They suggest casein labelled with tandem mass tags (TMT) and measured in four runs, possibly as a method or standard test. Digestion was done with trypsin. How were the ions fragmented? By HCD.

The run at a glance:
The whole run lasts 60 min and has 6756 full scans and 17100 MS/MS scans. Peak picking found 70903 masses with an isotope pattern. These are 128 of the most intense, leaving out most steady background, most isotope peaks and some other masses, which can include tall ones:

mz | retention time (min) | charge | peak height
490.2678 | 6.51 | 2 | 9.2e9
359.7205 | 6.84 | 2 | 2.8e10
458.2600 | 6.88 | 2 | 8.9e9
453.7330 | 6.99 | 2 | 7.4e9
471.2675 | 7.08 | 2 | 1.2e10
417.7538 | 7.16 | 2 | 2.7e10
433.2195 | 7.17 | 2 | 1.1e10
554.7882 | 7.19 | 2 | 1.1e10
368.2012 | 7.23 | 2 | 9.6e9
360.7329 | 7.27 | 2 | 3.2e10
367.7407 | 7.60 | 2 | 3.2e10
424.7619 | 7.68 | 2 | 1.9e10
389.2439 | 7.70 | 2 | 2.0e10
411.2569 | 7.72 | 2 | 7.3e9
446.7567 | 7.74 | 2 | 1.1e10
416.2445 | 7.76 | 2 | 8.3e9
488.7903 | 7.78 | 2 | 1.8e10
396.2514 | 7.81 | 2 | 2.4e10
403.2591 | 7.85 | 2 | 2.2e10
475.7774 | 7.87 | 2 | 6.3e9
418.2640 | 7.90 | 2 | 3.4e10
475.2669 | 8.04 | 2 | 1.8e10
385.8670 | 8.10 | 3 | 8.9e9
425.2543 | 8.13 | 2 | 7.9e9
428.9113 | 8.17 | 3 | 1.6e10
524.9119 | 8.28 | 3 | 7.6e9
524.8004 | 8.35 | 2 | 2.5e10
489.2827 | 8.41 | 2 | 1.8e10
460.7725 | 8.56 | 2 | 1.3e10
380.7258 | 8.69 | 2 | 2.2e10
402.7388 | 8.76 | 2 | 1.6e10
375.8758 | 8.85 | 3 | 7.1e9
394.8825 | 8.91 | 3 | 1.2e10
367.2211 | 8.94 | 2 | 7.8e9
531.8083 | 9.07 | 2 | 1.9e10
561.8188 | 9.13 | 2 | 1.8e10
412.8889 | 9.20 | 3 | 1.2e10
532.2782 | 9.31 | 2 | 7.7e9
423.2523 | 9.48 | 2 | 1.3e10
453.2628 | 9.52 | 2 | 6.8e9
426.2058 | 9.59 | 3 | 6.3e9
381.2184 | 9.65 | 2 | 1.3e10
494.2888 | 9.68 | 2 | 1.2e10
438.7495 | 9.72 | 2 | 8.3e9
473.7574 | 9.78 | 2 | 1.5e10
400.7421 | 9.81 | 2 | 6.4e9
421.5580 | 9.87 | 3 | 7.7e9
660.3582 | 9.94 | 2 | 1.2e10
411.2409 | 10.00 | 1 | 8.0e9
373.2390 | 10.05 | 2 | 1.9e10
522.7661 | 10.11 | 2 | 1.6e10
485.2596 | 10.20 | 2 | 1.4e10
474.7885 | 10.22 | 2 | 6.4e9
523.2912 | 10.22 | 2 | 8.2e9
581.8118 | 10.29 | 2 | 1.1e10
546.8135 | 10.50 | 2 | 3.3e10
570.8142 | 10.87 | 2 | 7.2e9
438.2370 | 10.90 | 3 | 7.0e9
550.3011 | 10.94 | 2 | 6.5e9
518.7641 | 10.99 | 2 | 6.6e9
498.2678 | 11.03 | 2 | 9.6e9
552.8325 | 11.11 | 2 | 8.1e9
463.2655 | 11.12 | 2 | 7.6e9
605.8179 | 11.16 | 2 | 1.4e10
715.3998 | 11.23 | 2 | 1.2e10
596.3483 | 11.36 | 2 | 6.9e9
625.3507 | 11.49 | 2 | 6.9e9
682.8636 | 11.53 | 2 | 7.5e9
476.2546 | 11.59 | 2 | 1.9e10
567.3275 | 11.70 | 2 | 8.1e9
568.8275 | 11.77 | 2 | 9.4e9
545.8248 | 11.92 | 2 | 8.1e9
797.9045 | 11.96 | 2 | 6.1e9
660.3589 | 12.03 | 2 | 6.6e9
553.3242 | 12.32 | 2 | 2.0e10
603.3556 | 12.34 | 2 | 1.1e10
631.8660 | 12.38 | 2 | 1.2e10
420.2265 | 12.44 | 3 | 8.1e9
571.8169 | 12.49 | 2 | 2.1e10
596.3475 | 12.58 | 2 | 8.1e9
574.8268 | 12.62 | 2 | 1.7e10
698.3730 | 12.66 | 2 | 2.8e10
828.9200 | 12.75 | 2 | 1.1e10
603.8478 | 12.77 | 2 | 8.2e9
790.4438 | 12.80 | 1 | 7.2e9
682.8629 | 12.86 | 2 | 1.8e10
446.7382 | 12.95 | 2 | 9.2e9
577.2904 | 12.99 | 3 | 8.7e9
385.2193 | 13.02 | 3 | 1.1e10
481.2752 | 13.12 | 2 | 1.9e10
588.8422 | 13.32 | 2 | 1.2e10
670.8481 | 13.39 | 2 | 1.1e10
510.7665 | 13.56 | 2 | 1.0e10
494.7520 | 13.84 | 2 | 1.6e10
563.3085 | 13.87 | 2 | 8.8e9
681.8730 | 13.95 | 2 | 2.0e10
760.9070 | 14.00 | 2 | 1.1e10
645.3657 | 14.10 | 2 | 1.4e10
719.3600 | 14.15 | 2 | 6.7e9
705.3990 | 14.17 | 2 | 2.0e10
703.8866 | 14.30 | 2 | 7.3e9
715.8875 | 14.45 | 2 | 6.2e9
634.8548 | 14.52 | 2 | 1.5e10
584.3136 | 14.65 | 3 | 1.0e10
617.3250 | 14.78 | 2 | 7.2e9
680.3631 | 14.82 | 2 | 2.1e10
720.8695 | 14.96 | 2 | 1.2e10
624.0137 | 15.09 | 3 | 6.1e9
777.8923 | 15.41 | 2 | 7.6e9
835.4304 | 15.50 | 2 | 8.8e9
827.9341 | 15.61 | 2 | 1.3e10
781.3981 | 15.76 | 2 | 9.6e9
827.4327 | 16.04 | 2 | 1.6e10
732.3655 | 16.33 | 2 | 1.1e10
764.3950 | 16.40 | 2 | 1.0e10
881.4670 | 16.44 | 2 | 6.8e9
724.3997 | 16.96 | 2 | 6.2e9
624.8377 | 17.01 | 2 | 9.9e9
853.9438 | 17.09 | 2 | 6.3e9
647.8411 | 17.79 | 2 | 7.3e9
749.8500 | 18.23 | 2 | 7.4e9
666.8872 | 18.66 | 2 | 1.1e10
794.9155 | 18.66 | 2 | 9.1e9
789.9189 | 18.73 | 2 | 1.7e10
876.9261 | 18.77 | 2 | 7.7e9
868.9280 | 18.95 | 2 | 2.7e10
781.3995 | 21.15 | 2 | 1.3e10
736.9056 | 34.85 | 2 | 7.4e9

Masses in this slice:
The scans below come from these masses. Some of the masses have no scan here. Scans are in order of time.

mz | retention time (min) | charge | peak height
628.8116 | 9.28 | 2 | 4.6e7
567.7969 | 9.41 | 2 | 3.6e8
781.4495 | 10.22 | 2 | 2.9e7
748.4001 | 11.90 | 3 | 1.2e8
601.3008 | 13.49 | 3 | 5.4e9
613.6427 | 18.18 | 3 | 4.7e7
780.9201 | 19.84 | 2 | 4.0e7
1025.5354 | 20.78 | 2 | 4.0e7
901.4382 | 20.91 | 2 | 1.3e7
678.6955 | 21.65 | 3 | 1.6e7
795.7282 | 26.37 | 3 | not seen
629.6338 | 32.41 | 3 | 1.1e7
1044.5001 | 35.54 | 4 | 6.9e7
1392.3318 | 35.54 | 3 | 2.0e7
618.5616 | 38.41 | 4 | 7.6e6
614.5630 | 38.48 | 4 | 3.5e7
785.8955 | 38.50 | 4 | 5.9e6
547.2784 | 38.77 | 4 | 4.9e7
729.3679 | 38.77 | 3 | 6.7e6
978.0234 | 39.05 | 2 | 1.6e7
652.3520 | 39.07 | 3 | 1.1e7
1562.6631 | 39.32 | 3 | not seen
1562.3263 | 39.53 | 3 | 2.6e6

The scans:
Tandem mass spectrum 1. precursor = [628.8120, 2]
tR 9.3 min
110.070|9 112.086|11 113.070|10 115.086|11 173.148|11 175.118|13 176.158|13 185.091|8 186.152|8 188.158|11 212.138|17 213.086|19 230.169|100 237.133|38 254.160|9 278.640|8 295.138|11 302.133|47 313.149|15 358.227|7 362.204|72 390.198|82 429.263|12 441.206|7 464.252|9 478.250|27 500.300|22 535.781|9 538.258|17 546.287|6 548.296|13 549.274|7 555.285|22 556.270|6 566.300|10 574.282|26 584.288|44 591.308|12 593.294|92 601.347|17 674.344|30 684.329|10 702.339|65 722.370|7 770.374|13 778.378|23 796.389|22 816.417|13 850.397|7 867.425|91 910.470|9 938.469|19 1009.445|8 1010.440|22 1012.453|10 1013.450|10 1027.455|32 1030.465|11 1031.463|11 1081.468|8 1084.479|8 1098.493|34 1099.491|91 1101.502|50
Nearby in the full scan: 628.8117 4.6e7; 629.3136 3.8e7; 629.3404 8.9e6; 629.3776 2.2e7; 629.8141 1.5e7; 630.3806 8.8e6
Possible sequences:
* [TMT6plex]-C[Carbamidomethyl]PSQPRPDA (99%)
Matched peaks: 112.086 [imm(R-NH3)], 230.169 [intact tag], 295.138 [int(PSQ-H2O)], 302.133 [y3], 313.149 [int(PSQ)], 362.204 [a1], 390.198 [b1], 441.206 [y4-NH3], 478.250 [b6^2+], 538.258 [y5-NH3], 546.287 [a3], 555.285 [y5], 556.270 [b3-H2O], 566.300 [int(PSQPR)], 574.282 [b3], 584.288 [b8^2+], 674.344 [a4], 684.329 [b4-H2O], 702.339 [b4], 770.374 [y7], 850.397 [y8-NH3], 867.425 [y8], 938.469 [b6-NH3]

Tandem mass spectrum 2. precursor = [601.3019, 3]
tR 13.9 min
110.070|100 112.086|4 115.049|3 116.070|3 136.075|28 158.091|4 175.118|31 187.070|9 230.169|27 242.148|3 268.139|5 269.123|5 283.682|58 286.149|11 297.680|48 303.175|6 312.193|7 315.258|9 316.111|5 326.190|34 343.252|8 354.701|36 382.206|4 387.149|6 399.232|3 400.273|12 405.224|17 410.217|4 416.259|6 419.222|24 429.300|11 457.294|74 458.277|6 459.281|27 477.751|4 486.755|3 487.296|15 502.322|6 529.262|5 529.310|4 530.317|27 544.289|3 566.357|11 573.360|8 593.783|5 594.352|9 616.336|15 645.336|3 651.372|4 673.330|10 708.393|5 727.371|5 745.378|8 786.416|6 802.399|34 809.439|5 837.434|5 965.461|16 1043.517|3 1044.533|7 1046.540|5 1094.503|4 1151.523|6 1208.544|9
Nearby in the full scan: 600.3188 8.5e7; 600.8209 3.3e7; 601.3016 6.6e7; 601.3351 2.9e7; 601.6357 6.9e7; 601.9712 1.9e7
Possible sequences:
* [TMT6plex]-IGGHGGEYGEEALQR (99%)
Matched peaks: 110.070 [imm(H)], 112.086 [imm(R-NH3)], 115.049 [int(GG)], 136.075 [imm(Y)], 158.091 [y1-NH3], 175.118 [y1], 187.070 [int(GE)], 230.169 [intact tag], 242.148 [int(LQ)], 286.149 [y2-NH3], 297.680 [b4^2+], 303.175 [y2], 315.258 [a1], 316.111 [int(GEE)], 326.190 [b5^2+], 343.252 [b1], 354.701 [b6^2+], 387.149 [int(GEEA)], 399.232 [y3-NH3], 400.273 [b2], 410.217 [b7-H2O^2+], 416.259 [y3], 419.222 [b7^2+], 429.300 [a3], 457.294 [b3], 487.296 [y4], 529.262 [b9^2+], 566.357 [a4], 593.783 [b10^2+], 594.352 [b4], 616.336 [y5], 651.372 [b5], 708.393 [b6], 727.371 [y6-H2O], 745.378 [y6], 802.399 [y7], 809.439 [a7], 837.434 [b7], 965.461 [y8], 1094.503 [y9], 1151.523 [y10], 1208.544 [y11]

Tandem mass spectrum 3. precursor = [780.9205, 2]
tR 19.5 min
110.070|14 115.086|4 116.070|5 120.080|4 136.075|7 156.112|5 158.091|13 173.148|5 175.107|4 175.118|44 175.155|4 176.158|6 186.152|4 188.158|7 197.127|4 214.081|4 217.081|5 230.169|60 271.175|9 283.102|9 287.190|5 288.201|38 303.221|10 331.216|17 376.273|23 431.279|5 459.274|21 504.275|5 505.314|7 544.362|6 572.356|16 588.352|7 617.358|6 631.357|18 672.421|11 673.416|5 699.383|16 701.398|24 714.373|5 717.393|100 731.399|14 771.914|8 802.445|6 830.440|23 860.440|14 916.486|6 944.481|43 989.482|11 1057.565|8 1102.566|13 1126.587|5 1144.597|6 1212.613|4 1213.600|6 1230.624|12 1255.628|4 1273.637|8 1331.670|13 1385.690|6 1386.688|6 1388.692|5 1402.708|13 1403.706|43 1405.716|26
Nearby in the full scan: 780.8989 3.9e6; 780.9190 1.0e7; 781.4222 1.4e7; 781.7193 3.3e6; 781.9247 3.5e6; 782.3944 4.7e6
Possible sequences:
* [TMT6plex]-TQLEENISELR (99%)
Matched peaks: 158.091 [y1-NH3], 175.118 [y1], 217.081 [int(SE)], 230.169 [intact tag], 271.175 [y2-NH3], 288.201 [y2], 303.221 [a1], 331.216 [b1], 431.279 [a2], 459.274 [b2], 504.275 [y4], 544.362 [a3], 572.356 [b3], 617.358 [y5], 701.398 [b4], 714.373 [y6-NH3], 731.399 [y6], 771.914 [precursor-H2O^2+], 802.445 [a5], 830.440 [b5], 860.440 [y7], 916.486 [a6], 944.481 [b6], 989.482 [y8], 1057.565 [b7], 1102.566 [y9], 1126.587 [b8-H2O], 1144.597 [b8], 1212.613 [y10-H2O], 1213.600 [y10-NH3], 1230.624 [y10], 1255.628 [b9-H2O], 1273.637 [b9]

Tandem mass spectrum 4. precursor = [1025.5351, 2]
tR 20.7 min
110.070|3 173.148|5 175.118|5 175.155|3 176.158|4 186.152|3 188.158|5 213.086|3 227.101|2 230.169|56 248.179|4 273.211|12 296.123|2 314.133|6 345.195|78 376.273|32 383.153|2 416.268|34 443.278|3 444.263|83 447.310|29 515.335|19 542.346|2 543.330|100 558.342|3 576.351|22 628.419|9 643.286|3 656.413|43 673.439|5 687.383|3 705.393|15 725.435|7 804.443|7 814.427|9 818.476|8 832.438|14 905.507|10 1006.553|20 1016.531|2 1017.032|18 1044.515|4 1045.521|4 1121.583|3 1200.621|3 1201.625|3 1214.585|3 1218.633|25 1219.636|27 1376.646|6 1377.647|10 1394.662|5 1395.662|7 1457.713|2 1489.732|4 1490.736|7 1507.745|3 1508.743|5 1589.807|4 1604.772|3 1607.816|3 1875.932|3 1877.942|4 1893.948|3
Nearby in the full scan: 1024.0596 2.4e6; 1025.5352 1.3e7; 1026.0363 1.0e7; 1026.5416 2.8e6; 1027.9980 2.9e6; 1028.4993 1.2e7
Possible sequences:
* [TMT6plex]-DVVIC[Carbamidomethyl]P[Oxidation]DTSLEEAK[TMT6plex] (45%)
* something else (55%)
Matched peaks: 230.169 [intact tag], 345.195 [b1], 376.273 [y1], 416.268 [a2], 444.263 [b2], 447.310 [y2], 515.335 [a3], 543.330 [b3], 558.342 [y3-H2O], 576.351 [y3], 628.419 [a4], 656.413 [b4], 687.383 [y4-H2O], 705.393 [y4], 818.476 [y5], 905.507 [y6], 1006.553 [y7], 1016.531 [precursor-H2O^2+], 1017.032 [precursor-NH3^2+], 1044.515 [b7], 1045.521 [b7 13C], 1121.583 [y8], 1214.585 [b9-H2O], 1376.646 [y10-H2O], 1394.662 [y10], 1395.662 [y10 13C], 1489.732 [y11-H2O], 1507.745 [y11], 1508.743 [y11 13C]

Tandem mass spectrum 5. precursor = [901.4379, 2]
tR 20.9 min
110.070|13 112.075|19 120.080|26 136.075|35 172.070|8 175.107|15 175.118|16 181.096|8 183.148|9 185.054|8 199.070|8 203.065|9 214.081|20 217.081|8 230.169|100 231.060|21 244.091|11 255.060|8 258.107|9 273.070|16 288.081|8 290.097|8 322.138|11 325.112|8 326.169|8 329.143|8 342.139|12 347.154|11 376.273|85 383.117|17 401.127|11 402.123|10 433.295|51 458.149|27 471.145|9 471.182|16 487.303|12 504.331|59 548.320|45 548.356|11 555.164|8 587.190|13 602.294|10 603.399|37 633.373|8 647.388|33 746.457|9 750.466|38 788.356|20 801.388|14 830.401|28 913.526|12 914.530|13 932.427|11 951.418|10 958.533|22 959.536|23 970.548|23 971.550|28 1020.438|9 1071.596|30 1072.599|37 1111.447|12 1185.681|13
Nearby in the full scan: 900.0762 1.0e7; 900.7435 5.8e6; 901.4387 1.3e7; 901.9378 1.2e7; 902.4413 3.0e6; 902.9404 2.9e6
Possible sequences:
* DDGNSEITGYFVQK[TMT6plex] (99%)
Matched peaks: 120.080 [imm(F)], 136.075 [imm(Y)], 203.065 [a2], 230.169 [intact tag], 231.060 [b2], 288.081 [b3], 322.138 [int(TGY)], 376.273 [y1], 402.123 [b4], 471.145 [b5-H2O], 487.303 [y2-NH3], 504.331 [y2], 603.399 [y3], 750.466 [y4], 913.526 [y5], 914.530 [y5 13C], 970.548 [y6], 1071.596 [y7], 1072.599 [y7 13C]

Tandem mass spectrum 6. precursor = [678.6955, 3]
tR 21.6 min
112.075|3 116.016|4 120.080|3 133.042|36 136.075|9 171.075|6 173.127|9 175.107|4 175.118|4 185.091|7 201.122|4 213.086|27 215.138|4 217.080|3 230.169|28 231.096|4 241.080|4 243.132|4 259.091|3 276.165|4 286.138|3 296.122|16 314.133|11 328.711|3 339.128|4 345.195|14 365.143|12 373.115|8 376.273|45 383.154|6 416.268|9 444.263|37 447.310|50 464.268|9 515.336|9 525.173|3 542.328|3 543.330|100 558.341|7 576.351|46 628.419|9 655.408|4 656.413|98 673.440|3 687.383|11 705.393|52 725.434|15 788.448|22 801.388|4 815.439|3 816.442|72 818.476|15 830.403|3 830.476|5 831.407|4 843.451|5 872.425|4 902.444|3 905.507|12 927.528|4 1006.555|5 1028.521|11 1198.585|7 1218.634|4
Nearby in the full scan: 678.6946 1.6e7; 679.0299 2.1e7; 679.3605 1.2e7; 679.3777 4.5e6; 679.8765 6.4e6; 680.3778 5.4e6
Possible sequences:
* [TMT6plex]-DVVIC[Carbamidomethyl]PDTSLEEAK[TMT6plex] (99%)
Matched peaks: 133.042 [imm(C(cam))], 173.127 [int(SL-CO)], 185.091 [int(PD-CO)], 201.122 [int(SL)], 213.086 [int(PD)], 215.138 [int(LE-CO)], 217.080 [int(DT)], 230.169 [intact tag], 231.096 [int(EE-CO)], 241.080 [int(EE-H2O)], 243.132 [int(LE)], 259.091 [int(EE)], 296.122 [int(PDT-H2O)], 314.133 [int(PDT)], 345.195 [b1], 373.115 [int(C[Carbamidomethyl]PD)], 376.273 [y1], 416.268 [a2], 444.263 [b2], 447.310 [y2], 515.336 [a3], 543.330 [b3], 558.341 [y3-H2O], 576.351 [y3], 628.419 [a4], 656.413 [b4], 687.383 [y4-H2O], 705.393 [y4], 788.448 [a5], 816.442 [b5], 818.476 [y5], 905.507 [y6], 1006.555 [y7], 1028.521 [b7], 1198.585 [b9-H2O], 1218.634 [y9]

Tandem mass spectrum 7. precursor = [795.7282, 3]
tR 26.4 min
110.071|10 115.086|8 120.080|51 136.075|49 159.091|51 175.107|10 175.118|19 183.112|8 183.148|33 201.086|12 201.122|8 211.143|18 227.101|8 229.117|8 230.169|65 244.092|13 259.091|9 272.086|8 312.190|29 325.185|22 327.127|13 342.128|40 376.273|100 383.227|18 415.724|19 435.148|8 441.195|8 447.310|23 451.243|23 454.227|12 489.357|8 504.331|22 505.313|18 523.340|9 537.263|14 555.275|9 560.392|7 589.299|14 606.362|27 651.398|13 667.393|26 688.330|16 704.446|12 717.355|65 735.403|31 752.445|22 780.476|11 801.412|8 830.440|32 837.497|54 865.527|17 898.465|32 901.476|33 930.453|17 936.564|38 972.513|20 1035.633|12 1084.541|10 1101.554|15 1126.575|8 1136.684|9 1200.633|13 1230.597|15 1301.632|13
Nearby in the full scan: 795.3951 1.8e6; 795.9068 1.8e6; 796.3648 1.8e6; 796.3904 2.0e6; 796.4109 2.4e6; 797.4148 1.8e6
Possible sequences:
* [TMT6plex]-TEEQIAAEEAWYETEK[TMT6plex] (99%)
Matched peaks: 136.075 [imm(Y)], 159.091 [imm(W)], 230.169 [intact tag], 376.273 [y1], 505.313 [y2], 589.299 [b3], 606.362 [y3], 717.355 [b4], 735.403 [y4], 830.440 [b5], 898.465 [y5], 901.476 [b6], 972.513 [b7], 1084.541 [y6], 1101.554 [b8], 1230.597 [b9], 1301.632 [b10]

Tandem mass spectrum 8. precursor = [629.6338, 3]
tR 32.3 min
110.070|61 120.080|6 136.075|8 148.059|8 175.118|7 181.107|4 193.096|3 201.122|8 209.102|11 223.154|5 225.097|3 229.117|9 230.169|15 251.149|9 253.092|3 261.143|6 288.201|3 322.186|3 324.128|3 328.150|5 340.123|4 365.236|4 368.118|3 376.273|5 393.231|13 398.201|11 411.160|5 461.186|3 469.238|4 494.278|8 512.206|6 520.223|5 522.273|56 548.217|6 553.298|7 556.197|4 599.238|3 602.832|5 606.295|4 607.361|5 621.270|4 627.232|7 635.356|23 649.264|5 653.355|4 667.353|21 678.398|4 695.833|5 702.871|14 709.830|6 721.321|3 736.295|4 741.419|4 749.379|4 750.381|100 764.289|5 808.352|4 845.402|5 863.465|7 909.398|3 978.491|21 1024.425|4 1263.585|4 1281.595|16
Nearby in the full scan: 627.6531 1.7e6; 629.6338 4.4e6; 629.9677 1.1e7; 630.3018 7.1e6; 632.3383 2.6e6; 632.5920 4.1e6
Possible sequences:
* [TMT6plex]-YEIDLDTSDHAHLE (99%)
Matched peaks: 110.070 [imm(H)], 136.075 [imm(Y)], 148.059 [y1], 181.107 [int(HA-CO)], 201.122 [int(ID-CO)], 209.102 [int(HA)], 223.154 [int(HL-CO)], 225.097 [int(DH-CO)], 229.117 [int(ID)], 230.169 [intact tag], 251.149 [int(HL)], 253.092 [int(DH)], 261.143 [y2], 322.186 [int(AHL)], 324.128 [int(DHA)], 340.123 [int(SDH)], 365.236 [a1], 393.231 [b1], 398.201 [y3], 411.160 [int(SDHA)], 461.186 [int(DHAH)], 469.238 [y4], 494.278 [a2], 522.273 [b2], 606.295 [y5], 607.361 [a3], 635.356 [b3], 709.830 [b10^2+], 721.321 [y6], 750.381 [b4], 808.352 [y7], 863.465 [b5], 909.398 [y8], 978.491 [b6], 1024.425 [y9], 1263.585 [b9-H2O], 1281.595 [b9]

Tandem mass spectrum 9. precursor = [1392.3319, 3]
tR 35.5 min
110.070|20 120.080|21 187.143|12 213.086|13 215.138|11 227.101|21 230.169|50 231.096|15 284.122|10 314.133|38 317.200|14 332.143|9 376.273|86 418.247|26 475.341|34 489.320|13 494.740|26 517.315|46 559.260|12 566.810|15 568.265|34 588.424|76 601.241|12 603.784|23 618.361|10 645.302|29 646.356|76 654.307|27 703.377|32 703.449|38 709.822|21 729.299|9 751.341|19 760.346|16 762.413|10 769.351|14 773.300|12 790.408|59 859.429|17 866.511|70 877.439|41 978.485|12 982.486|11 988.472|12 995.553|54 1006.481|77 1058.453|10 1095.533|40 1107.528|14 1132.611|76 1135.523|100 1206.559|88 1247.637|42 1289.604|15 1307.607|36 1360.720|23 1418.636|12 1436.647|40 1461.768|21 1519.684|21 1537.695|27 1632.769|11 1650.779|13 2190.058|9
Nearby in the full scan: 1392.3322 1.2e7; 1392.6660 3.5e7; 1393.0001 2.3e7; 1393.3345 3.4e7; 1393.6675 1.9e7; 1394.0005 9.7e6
Possible sequences:
* [TMT6plex]-STVEGSSEEATETLTSFPESSAEQTLDHEYDLVK[TMT6plex] (99%)
Matched peaks: 110.070 [imm(H)], 120.080 [imm(F)], 187.143 [int(TL-CO)], 213.086 [int(TE-H2O)], 215.138 [int(TL)], 227.101 [int(PE)], 230.169 [intact tag], 231.096 [int(TE)], 314.133 [int(PES)], 317.200 [b1], 332.143 [int(TET)], 376.273 [y1], 418.247 [b2], 475.341 [y2], 489.320 [a3], 517.315 [b3], 566.810 [y7^2+], 588.424 [y3], 601.241 [int(PESSAE)], 618.361 [a4], 646.356 [b4], 703.377 [b5], 703.449 [y4], 762.413 [a6], 790.408 [b6], 859.429 [b7-H2O], 866.511 [y5], 877.439 [b7], 978.485 [a8], 982.486 [y15^2+], 988.472 [b8-H2O], 995.553 [y6], 1006.481 [b8], 1095.533 [y17^2+], 1107.528 [a9], 1132.611 [y7], 1135.523 [b9], 1206.559 [b10], 1247.637 [y8], 1289.604 [b11-H2O], 1307.607 [b11], 1360.720 [y9], 1418.636 [b12-H2O], 1436.647 [b12], 1461.768 [y10], 1519.684 [b13-H2O], 1537.695 [b13], 1632.769 [b14-H2O], 1650.779 [b14], 2190.058 [y17]

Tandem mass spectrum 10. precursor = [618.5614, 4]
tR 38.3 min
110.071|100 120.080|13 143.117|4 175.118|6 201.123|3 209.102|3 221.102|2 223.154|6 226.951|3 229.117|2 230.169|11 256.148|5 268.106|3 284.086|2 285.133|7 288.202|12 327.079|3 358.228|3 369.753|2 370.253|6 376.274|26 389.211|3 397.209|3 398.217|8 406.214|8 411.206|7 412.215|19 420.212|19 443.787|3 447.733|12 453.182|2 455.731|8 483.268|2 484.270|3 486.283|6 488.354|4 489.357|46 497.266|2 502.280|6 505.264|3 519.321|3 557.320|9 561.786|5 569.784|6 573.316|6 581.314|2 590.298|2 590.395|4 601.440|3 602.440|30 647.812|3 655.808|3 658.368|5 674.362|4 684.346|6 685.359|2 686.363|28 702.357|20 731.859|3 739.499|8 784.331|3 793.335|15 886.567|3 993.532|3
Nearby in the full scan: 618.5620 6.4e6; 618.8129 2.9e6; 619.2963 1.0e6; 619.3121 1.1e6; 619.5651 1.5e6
Possible sequences:
* [TMT6plex]-QQAEH[Oxidation]AVEGDC[Carbamidomethyl]DFHILK[TMT6plex] (50%)
* something else (50%)
Matched peaks: 110.071 [imm(H)], 120.080 [imm(F)], 201.123 [int(VE-CO)], 229.117 [int(VE)], 230.169 [intact tag], 285.133 [int(FH)], 358.228 [b1], 370.253 [y4^2+], 376.274 [y1], 398.217 [int(FHI)], 411.206 [b5-H2O^2+], 420.212 [b5^2+], 443.787 [y5^2+], 455.731 [b6^2+], 486.283 [b2], 489.357 [y2], 505.264 [b7^2+], 557.320 [b3], 569.784 [b8^2+], 581.314 [y7^2+], 602.440 [y3], 655.808 [b10^2+], 658.368 [a4], 686.363 [b4], 731.859 [y10^2+], 739.499 [y4], 784.331 [b12-H2O^2+], 793.335 [b12^2+], 886.567 [y5]

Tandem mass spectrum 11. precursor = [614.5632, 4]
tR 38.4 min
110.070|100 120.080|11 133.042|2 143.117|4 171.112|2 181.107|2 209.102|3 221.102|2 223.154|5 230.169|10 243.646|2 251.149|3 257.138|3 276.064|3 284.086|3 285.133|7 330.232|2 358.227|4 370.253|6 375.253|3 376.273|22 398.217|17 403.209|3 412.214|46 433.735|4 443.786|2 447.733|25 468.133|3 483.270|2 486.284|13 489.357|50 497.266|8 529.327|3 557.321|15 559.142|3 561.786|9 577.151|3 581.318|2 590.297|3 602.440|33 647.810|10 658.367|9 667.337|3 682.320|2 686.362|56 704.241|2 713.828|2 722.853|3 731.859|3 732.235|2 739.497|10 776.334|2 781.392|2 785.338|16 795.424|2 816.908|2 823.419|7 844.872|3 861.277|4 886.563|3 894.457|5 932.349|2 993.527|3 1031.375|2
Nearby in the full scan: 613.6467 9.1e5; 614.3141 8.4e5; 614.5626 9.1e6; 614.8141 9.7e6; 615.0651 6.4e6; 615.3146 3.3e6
Possible sequences:
* [TMT6plex]-QQAEHAVEGDC[Carbamidomethyl]DFHILK[TMT6plex] (99%)
Matched peaks: 110.070 [imm(H)], 120.080 [imm(F)], 133.042 [imm(C(cam))], 143.117 [int(AV-CO)], 171.112 [int(AV)], 181.107 [int(HA-CO)], 209.102 [int(HA)], 223.154 [int(HI-CO)], 230.169 [intact tag], 251.149 [int(HI)], 257.138 [int(FH-CO)], 276.064 [int(DC[Carbamidomethyl])], 285.133 [int(FH)], 330.232 [a1], 358.227 [b1], 370.253 [y4^2+], 376.273 [y1], 398.217 [int(FHI)], 403.209 [b5-H2O^2+], 412.214 [b5^2+], 443.786 [y5^2+], 447.733 [b6^2+], 486.284 [b2], 489.357 [y2], 497.266 [b7^2+], 529.327 [a3], 557.321 [b3], 561.786 [b8^2+], 581.318 [y7^2+], 590.297 [b9^2+], 602.440 [y3], 647.810 [b10^2+], 658.367 [a4], 667.337 [y9^2+], 686.362 [b4], 722.853 [y10-H2O^2+], 731.859 [y10^2+], 739.497 [y4], 776.334 [b12-H2O^2+], 781.392 [y11^2+], 785.338 [b12^2+], 795.424 [a5], 816.908 [y12^2+], 823.419 [b5], 886.563 [y5], 894.457 [b6], 993.527 [b7]

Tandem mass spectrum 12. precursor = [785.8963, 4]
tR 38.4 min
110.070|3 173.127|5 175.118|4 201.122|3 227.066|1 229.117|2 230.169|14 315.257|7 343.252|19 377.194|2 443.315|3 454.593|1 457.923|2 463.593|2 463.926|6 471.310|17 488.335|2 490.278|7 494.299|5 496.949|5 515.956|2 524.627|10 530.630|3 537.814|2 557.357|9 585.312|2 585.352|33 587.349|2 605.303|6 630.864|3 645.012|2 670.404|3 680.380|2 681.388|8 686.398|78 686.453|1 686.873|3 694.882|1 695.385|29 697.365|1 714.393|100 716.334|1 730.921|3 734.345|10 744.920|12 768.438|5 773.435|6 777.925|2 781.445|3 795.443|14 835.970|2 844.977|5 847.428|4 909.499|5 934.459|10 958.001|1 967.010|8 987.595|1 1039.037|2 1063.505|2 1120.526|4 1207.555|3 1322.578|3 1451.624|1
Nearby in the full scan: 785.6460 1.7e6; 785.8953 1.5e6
Possible sequences:
* [TMT6plex]-K[TMT6plex]REDSVSEVTVEDSGESLEDLMAR at M+1 (99%)
Matched peaks: 173.127 [int(VT-CO)], 175.118 [y1], 201.122 [int(VT)], 229.117 [int(EV)], 230.169 [intact tag], 377.194 [y3], 463.926 [b8^3+], 490.278 [y4], 494.299 [b4^2+], 496.949 [b9^3+], 530.630 [b10^3+], 537.814 [b5^2+], 587.349 [b6^2+], 605.303 [y5], 630.864 [b7^2+], 645.012 [b13^3+], 686.873 [b8-NH3^2+], 695.385 [b8^2+], 716.334 [y6-H2O], 734.345 [y6], 744.920 [b9^2+], 795.443 [b10^2+], 835.970 [b11-H2O^2+], 844.977 [b11^2+], 847.428 [y7], 909.499 [b12^2+], 934.459 [y8], 958.001 [b13-H2O^2+], 967.010 [b13^2+], 987.595 [b4], 1039.037 [b15^2+], 1063.505 [y9], 1120.526 [y10], 1207.555 [y11], 1322.578 [y12], 1451.624 [y13]

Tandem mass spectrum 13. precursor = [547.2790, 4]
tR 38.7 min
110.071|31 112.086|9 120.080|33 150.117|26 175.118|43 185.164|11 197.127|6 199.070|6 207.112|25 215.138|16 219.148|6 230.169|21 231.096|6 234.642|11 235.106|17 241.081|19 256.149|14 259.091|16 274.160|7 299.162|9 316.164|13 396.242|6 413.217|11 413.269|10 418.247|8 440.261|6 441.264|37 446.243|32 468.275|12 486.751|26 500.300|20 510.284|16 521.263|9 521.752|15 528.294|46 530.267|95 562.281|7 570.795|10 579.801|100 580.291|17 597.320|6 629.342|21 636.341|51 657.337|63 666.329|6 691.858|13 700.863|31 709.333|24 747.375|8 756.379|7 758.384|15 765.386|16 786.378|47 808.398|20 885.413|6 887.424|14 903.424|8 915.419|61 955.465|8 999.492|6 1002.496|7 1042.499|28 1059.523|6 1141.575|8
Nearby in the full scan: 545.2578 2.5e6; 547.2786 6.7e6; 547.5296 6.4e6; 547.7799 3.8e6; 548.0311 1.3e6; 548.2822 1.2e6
Possible sequences:
* [TMT6plex]-PNSEEEIVSFVEEHRR (99%)
Matched peaks: 110.071 [imm(H)], 112.086 [imm(R-NH3)], 120.080 [imm(F)], 175.118 [y1], 207.112 [int(SF-CO)], 230.169 [intact tag], 231.096 [int(EE-CO)], 234.642 [y3^2+], 235.106 [int(SF)], 241.081 [int(EE-H2O)], 259.091 [int(EE)], 299.162 [y4^2+], 413.217 [y6^2+], 413.269 [a2], 441.264 [b2], 468.275 [y3], 486.751 [y7^2+], 500.300 [a3], 510.284 [b3-H2O], 521.263 [y8-H2O^2+], 521.752 [y8-NH3^2+], 528.294 [b3], 530.267 [y8^2+], 570.795 [y9-H2O^2+], 579.801 [y9^2+], 580.291 [y4-NH3], 597.320 [y4], 629.342 [a4], 636.341 [y10^2+], 657.337 [b4], 691.858 [y11-H2O^2+], 700.863 [y11^2+], 709.333 [y5-NH3], 756.379 [y12-H2O^2+], 758.384 [a5], 765.386 [y12^2+], 786.378 [b5], 808.398 [y6-NH3], 887.424 [a6], 915.419 [b6], 955.465 [y7-NH3], 1042.499 [y8-NH3], 1059.523 [y8], 1141.575 [y9-NH3]

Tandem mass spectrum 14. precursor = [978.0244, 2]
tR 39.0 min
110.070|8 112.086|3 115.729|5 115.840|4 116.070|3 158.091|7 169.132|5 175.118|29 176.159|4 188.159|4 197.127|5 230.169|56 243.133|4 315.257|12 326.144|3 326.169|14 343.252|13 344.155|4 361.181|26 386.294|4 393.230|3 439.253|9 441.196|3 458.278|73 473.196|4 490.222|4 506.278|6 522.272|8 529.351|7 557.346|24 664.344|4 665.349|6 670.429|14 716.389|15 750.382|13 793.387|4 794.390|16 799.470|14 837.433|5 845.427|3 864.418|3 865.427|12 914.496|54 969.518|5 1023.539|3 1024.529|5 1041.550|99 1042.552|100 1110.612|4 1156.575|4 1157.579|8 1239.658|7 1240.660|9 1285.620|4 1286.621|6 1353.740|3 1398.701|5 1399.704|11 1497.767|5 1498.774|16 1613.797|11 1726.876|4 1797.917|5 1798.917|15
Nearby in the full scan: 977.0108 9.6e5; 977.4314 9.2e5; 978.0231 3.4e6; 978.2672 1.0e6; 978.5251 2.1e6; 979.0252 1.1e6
Possible sequences:
* [TMT6plex]-LDVLEDPVELIEGER (99%)
Matched peaks: 112.086 [imm(R-NH3)], 158.091 [y1-NH3], 169.132 [int(PV-CO)], 175.118 [y1], 197.127 [int(PV)], 230.169 [intact tag], 243.133 [int(LE)], 315.257 [a1], 326.169 [int(PVE)], 343.252 [b1], 344.155 [y3-NH3], 361.181 [y3], 439.253 [int(PVEL)], 441.196 [int(EDPV)], 458.278 [b2], 473.196 [y4-NH3], 490.222 [y4], 529.351 [a3], 557.346 [b3], 670.429 [b4], 716.389 [y6], 799.470 [b5], 845.427 [y7], 914.496 [b6], 969.518 [precursor-NH3^2+], 1023.539 [y9-H2O], 1024.529 [y9-NH3], 1041.550 [y9], 1042.552 [y9 13C], 1110.612 [b8], 1156.575 [y10], 1239.658 [b9], 1240.660 [b9 13C], 1285.620 [y11], 1286.621 [y11 13C], 1398.701 [y12], 1497.767 [y13]

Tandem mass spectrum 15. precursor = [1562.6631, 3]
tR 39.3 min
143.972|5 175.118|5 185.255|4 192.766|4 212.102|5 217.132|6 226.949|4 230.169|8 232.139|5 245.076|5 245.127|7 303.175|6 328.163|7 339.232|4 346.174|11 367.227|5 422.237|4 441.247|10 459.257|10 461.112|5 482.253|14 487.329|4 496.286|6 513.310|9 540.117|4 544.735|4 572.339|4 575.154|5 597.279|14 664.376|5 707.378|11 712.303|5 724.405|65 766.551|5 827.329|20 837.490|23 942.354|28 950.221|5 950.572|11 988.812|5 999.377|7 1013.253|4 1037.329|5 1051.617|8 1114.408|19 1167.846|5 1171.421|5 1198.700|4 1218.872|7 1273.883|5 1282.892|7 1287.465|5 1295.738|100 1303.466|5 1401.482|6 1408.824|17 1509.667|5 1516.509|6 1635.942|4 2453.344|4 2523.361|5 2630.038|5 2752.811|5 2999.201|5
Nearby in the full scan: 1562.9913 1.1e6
Possible sequences:
* [TMT6plex]-HDDDDDGDGDDDDDDNDDDDEILEENLLPFTIIPNPLAGR at M+2 (95%)
Matched peaks: 175.118 [y1], 212.102 [int(PN)], 217.132 [int(PF-CO)], 230.169 [intact tag], 232.139 [y2], 245.076 [int(DE)], 245.127 [int(PF)], 303.175 [y3], 328.163 [int(PFT-H2O)], 339.232 [a1], 346.174 [int(PFT)], 367.227 [b1], 422.237 [int(IPNP)], 459.257 [int(LPFT)], 461.112 [int(DDDD)], 482.253 [b2], 496.286 [y5-NH3], 513.310 [y5], 572.339 [int(PFTII)], 597.279 [b3], 707.378 [y7-NH3], 712.303 [b4], 724.405 [y7], 827.329 [b5], 837.490 [y8], 942.354 [b6], 950.572 [y9], 999.377 [b7], 1037.329 [b17-NH3^2+], 1051.617 [y10], 1114.408 [b8], 1171.421 [b9], 1198.700 [y11], 1273.883 [b21-H2O^2+], 1282.892 [b21^2+], 1295.738 [y12], 1401.482 [b11], 1408.824 [y13], 1516.509 [b12], 1635.942 [y15]

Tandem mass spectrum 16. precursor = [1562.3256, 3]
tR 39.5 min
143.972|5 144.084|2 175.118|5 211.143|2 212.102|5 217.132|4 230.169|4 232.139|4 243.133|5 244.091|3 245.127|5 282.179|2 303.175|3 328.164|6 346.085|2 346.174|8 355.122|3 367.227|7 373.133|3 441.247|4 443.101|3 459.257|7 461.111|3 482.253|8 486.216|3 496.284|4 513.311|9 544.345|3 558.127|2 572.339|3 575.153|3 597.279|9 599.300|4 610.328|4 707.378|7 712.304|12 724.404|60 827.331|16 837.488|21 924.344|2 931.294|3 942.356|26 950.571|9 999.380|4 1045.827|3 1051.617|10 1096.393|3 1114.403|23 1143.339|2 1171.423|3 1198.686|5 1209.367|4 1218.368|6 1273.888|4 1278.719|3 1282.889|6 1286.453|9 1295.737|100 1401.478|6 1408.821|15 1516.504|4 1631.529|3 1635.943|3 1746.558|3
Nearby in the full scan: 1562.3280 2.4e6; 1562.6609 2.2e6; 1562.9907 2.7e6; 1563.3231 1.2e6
Possible sequences:
* [TMT6plex]-HDDDDDGDGDDDDDDNDDDDEILEENLLPFTIIPNPLAGR at M+1 (99%)
Matched peaks: 175.118 [y1], 211.143 [int(LP)], 212.102 [int(PN)], 217.132 [int(PF-CO)], 230.169 [intact tag], 232.139 [y2], 243.133 [int(EI)], 244.091 [int(EN)], 245.127 [int(PF)], 282.179 [int(PLA)], 303.175 [y3], 328.164 [int(PFT-H2O)], 346.085 [int(DDD)], 346.174 [int(PFT)], 355.122 [int(EEN-H2O)], 367.227 [b1], 373.133 [int(EEN)], 459.257 [int(LPFT)], 461.111 [int(DDDD)], 482.253 [b2], 486.216 [int(LEEN)], 496.284 [y5-NH3], 513.311 [y5], 572.339 [int(PFTII)], 597.279 [b3], 610.328 [y6-NH3], 707.378 [y7-NH3], 712.304 [b4], 724.404 [y7], 827.331 [b5], 837.488 [y8], 924.344 [b6-H2O], 931.294 [b15^2+], 942.356 [b6], 950.571 [y9], 999.380 [b7], 1045.827 [b17^2+], 1051.617 [y10], 1096.393 [b8-H2O], 1114.403 [b8], 1171.423 [b9], 1198.686 [y11], 1209.367 [b20-H2O^2+], 1218.368 [b20^2+], 1273.888 [b21-H2O^2+], 1278.719 [y12-NH3], 1282.889 [b21^2+], 1286.453 [b10], 1295.737 [y12], 1401.478 [b11], 1408.821 [y13], 1516.504 [b12], 1631.529 [b13], 1635.943 [y15], 1746.558 [b14]

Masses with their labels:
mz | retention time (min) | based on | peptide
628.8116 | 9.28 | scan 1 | [TMT6plex]-C[Carbamidomethyl]PSQPRPDA
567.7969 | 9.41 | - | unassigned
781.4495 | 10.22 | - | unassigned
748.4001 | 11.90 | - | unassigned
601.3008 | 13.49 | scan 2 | [TMT6plex]-IGGHGGEYGEEALQR
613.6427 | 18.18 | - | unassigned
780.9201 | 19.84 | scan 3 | [TMT6plex]-TQLEENISELR
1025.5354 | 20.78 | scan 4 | [TMT6plex]-DVVIC[Carbamidomethyl]P[Oxidation]DTSLEEAK[TMT6plex] (only a guess)
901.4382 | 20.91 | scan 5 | DDGNSEITGYFVQK[TMT6plex]
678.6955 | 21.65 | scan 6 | [TMT6plex]-DVVIC[Carbamidomethyl]PDTSLEEAK[TMT6plex]
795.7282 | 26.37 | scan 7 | [TMT6plex]-TEEQIAAEEAWYETEK[TMT6plex]
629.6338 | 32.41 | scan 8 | [TMT6plex]-YEIDLDTSDHAHLE
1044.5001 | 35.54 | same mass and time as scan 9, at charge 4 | [TMT6plex]-STVEGSSEEATETLTSFPESSAEQTLDHEYDLVK[TMT6plex]
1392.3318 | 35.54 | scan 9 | [TMT6plex]-STVEGSSEEATETLTSFPESSAEQTLDHEYDLVK[TMT6plex]
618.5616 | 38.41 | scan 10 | [TMT6plex]-QQAEH[Oxidation]AVEGDC[Carbamidomethyl]DFHILK[TMT6plex] (only a guess)
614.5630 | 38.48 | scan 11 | [TMT6plex]-QQAEHAVEGDC[Carbamidomethyl]DFHILK[TMT6plex]
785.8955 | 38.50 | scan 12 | [TMT6plex]-K[TMT6plex]REDSVSEVTVEDSGESLEDLMAR at M+1
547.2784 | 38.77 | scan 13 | [TMT6plex]-PNSEEEIVSFVEEHRR
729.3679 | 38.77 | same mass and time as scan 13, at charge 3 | [TMT6plex]-PNSEEEIVSFVEEHRR
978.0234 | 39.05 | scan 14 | [TMT6plex]-LDVLEDPVELIEGER
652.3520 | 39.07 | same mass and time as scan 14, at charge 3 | [TMT6plex]-LDVLEDPVELIEGER
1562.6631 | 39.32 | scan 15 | [TMT6plex]-HDDDDDGDGDDDDDDNDDDDEILEENLLPFTIIPNPLAGR at M+2
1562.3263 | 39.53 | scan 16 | [TMT6plex]-HDDDDDGDGDDDDDDNDDDDEILEENLLPFTIIPNPLAGR at M+1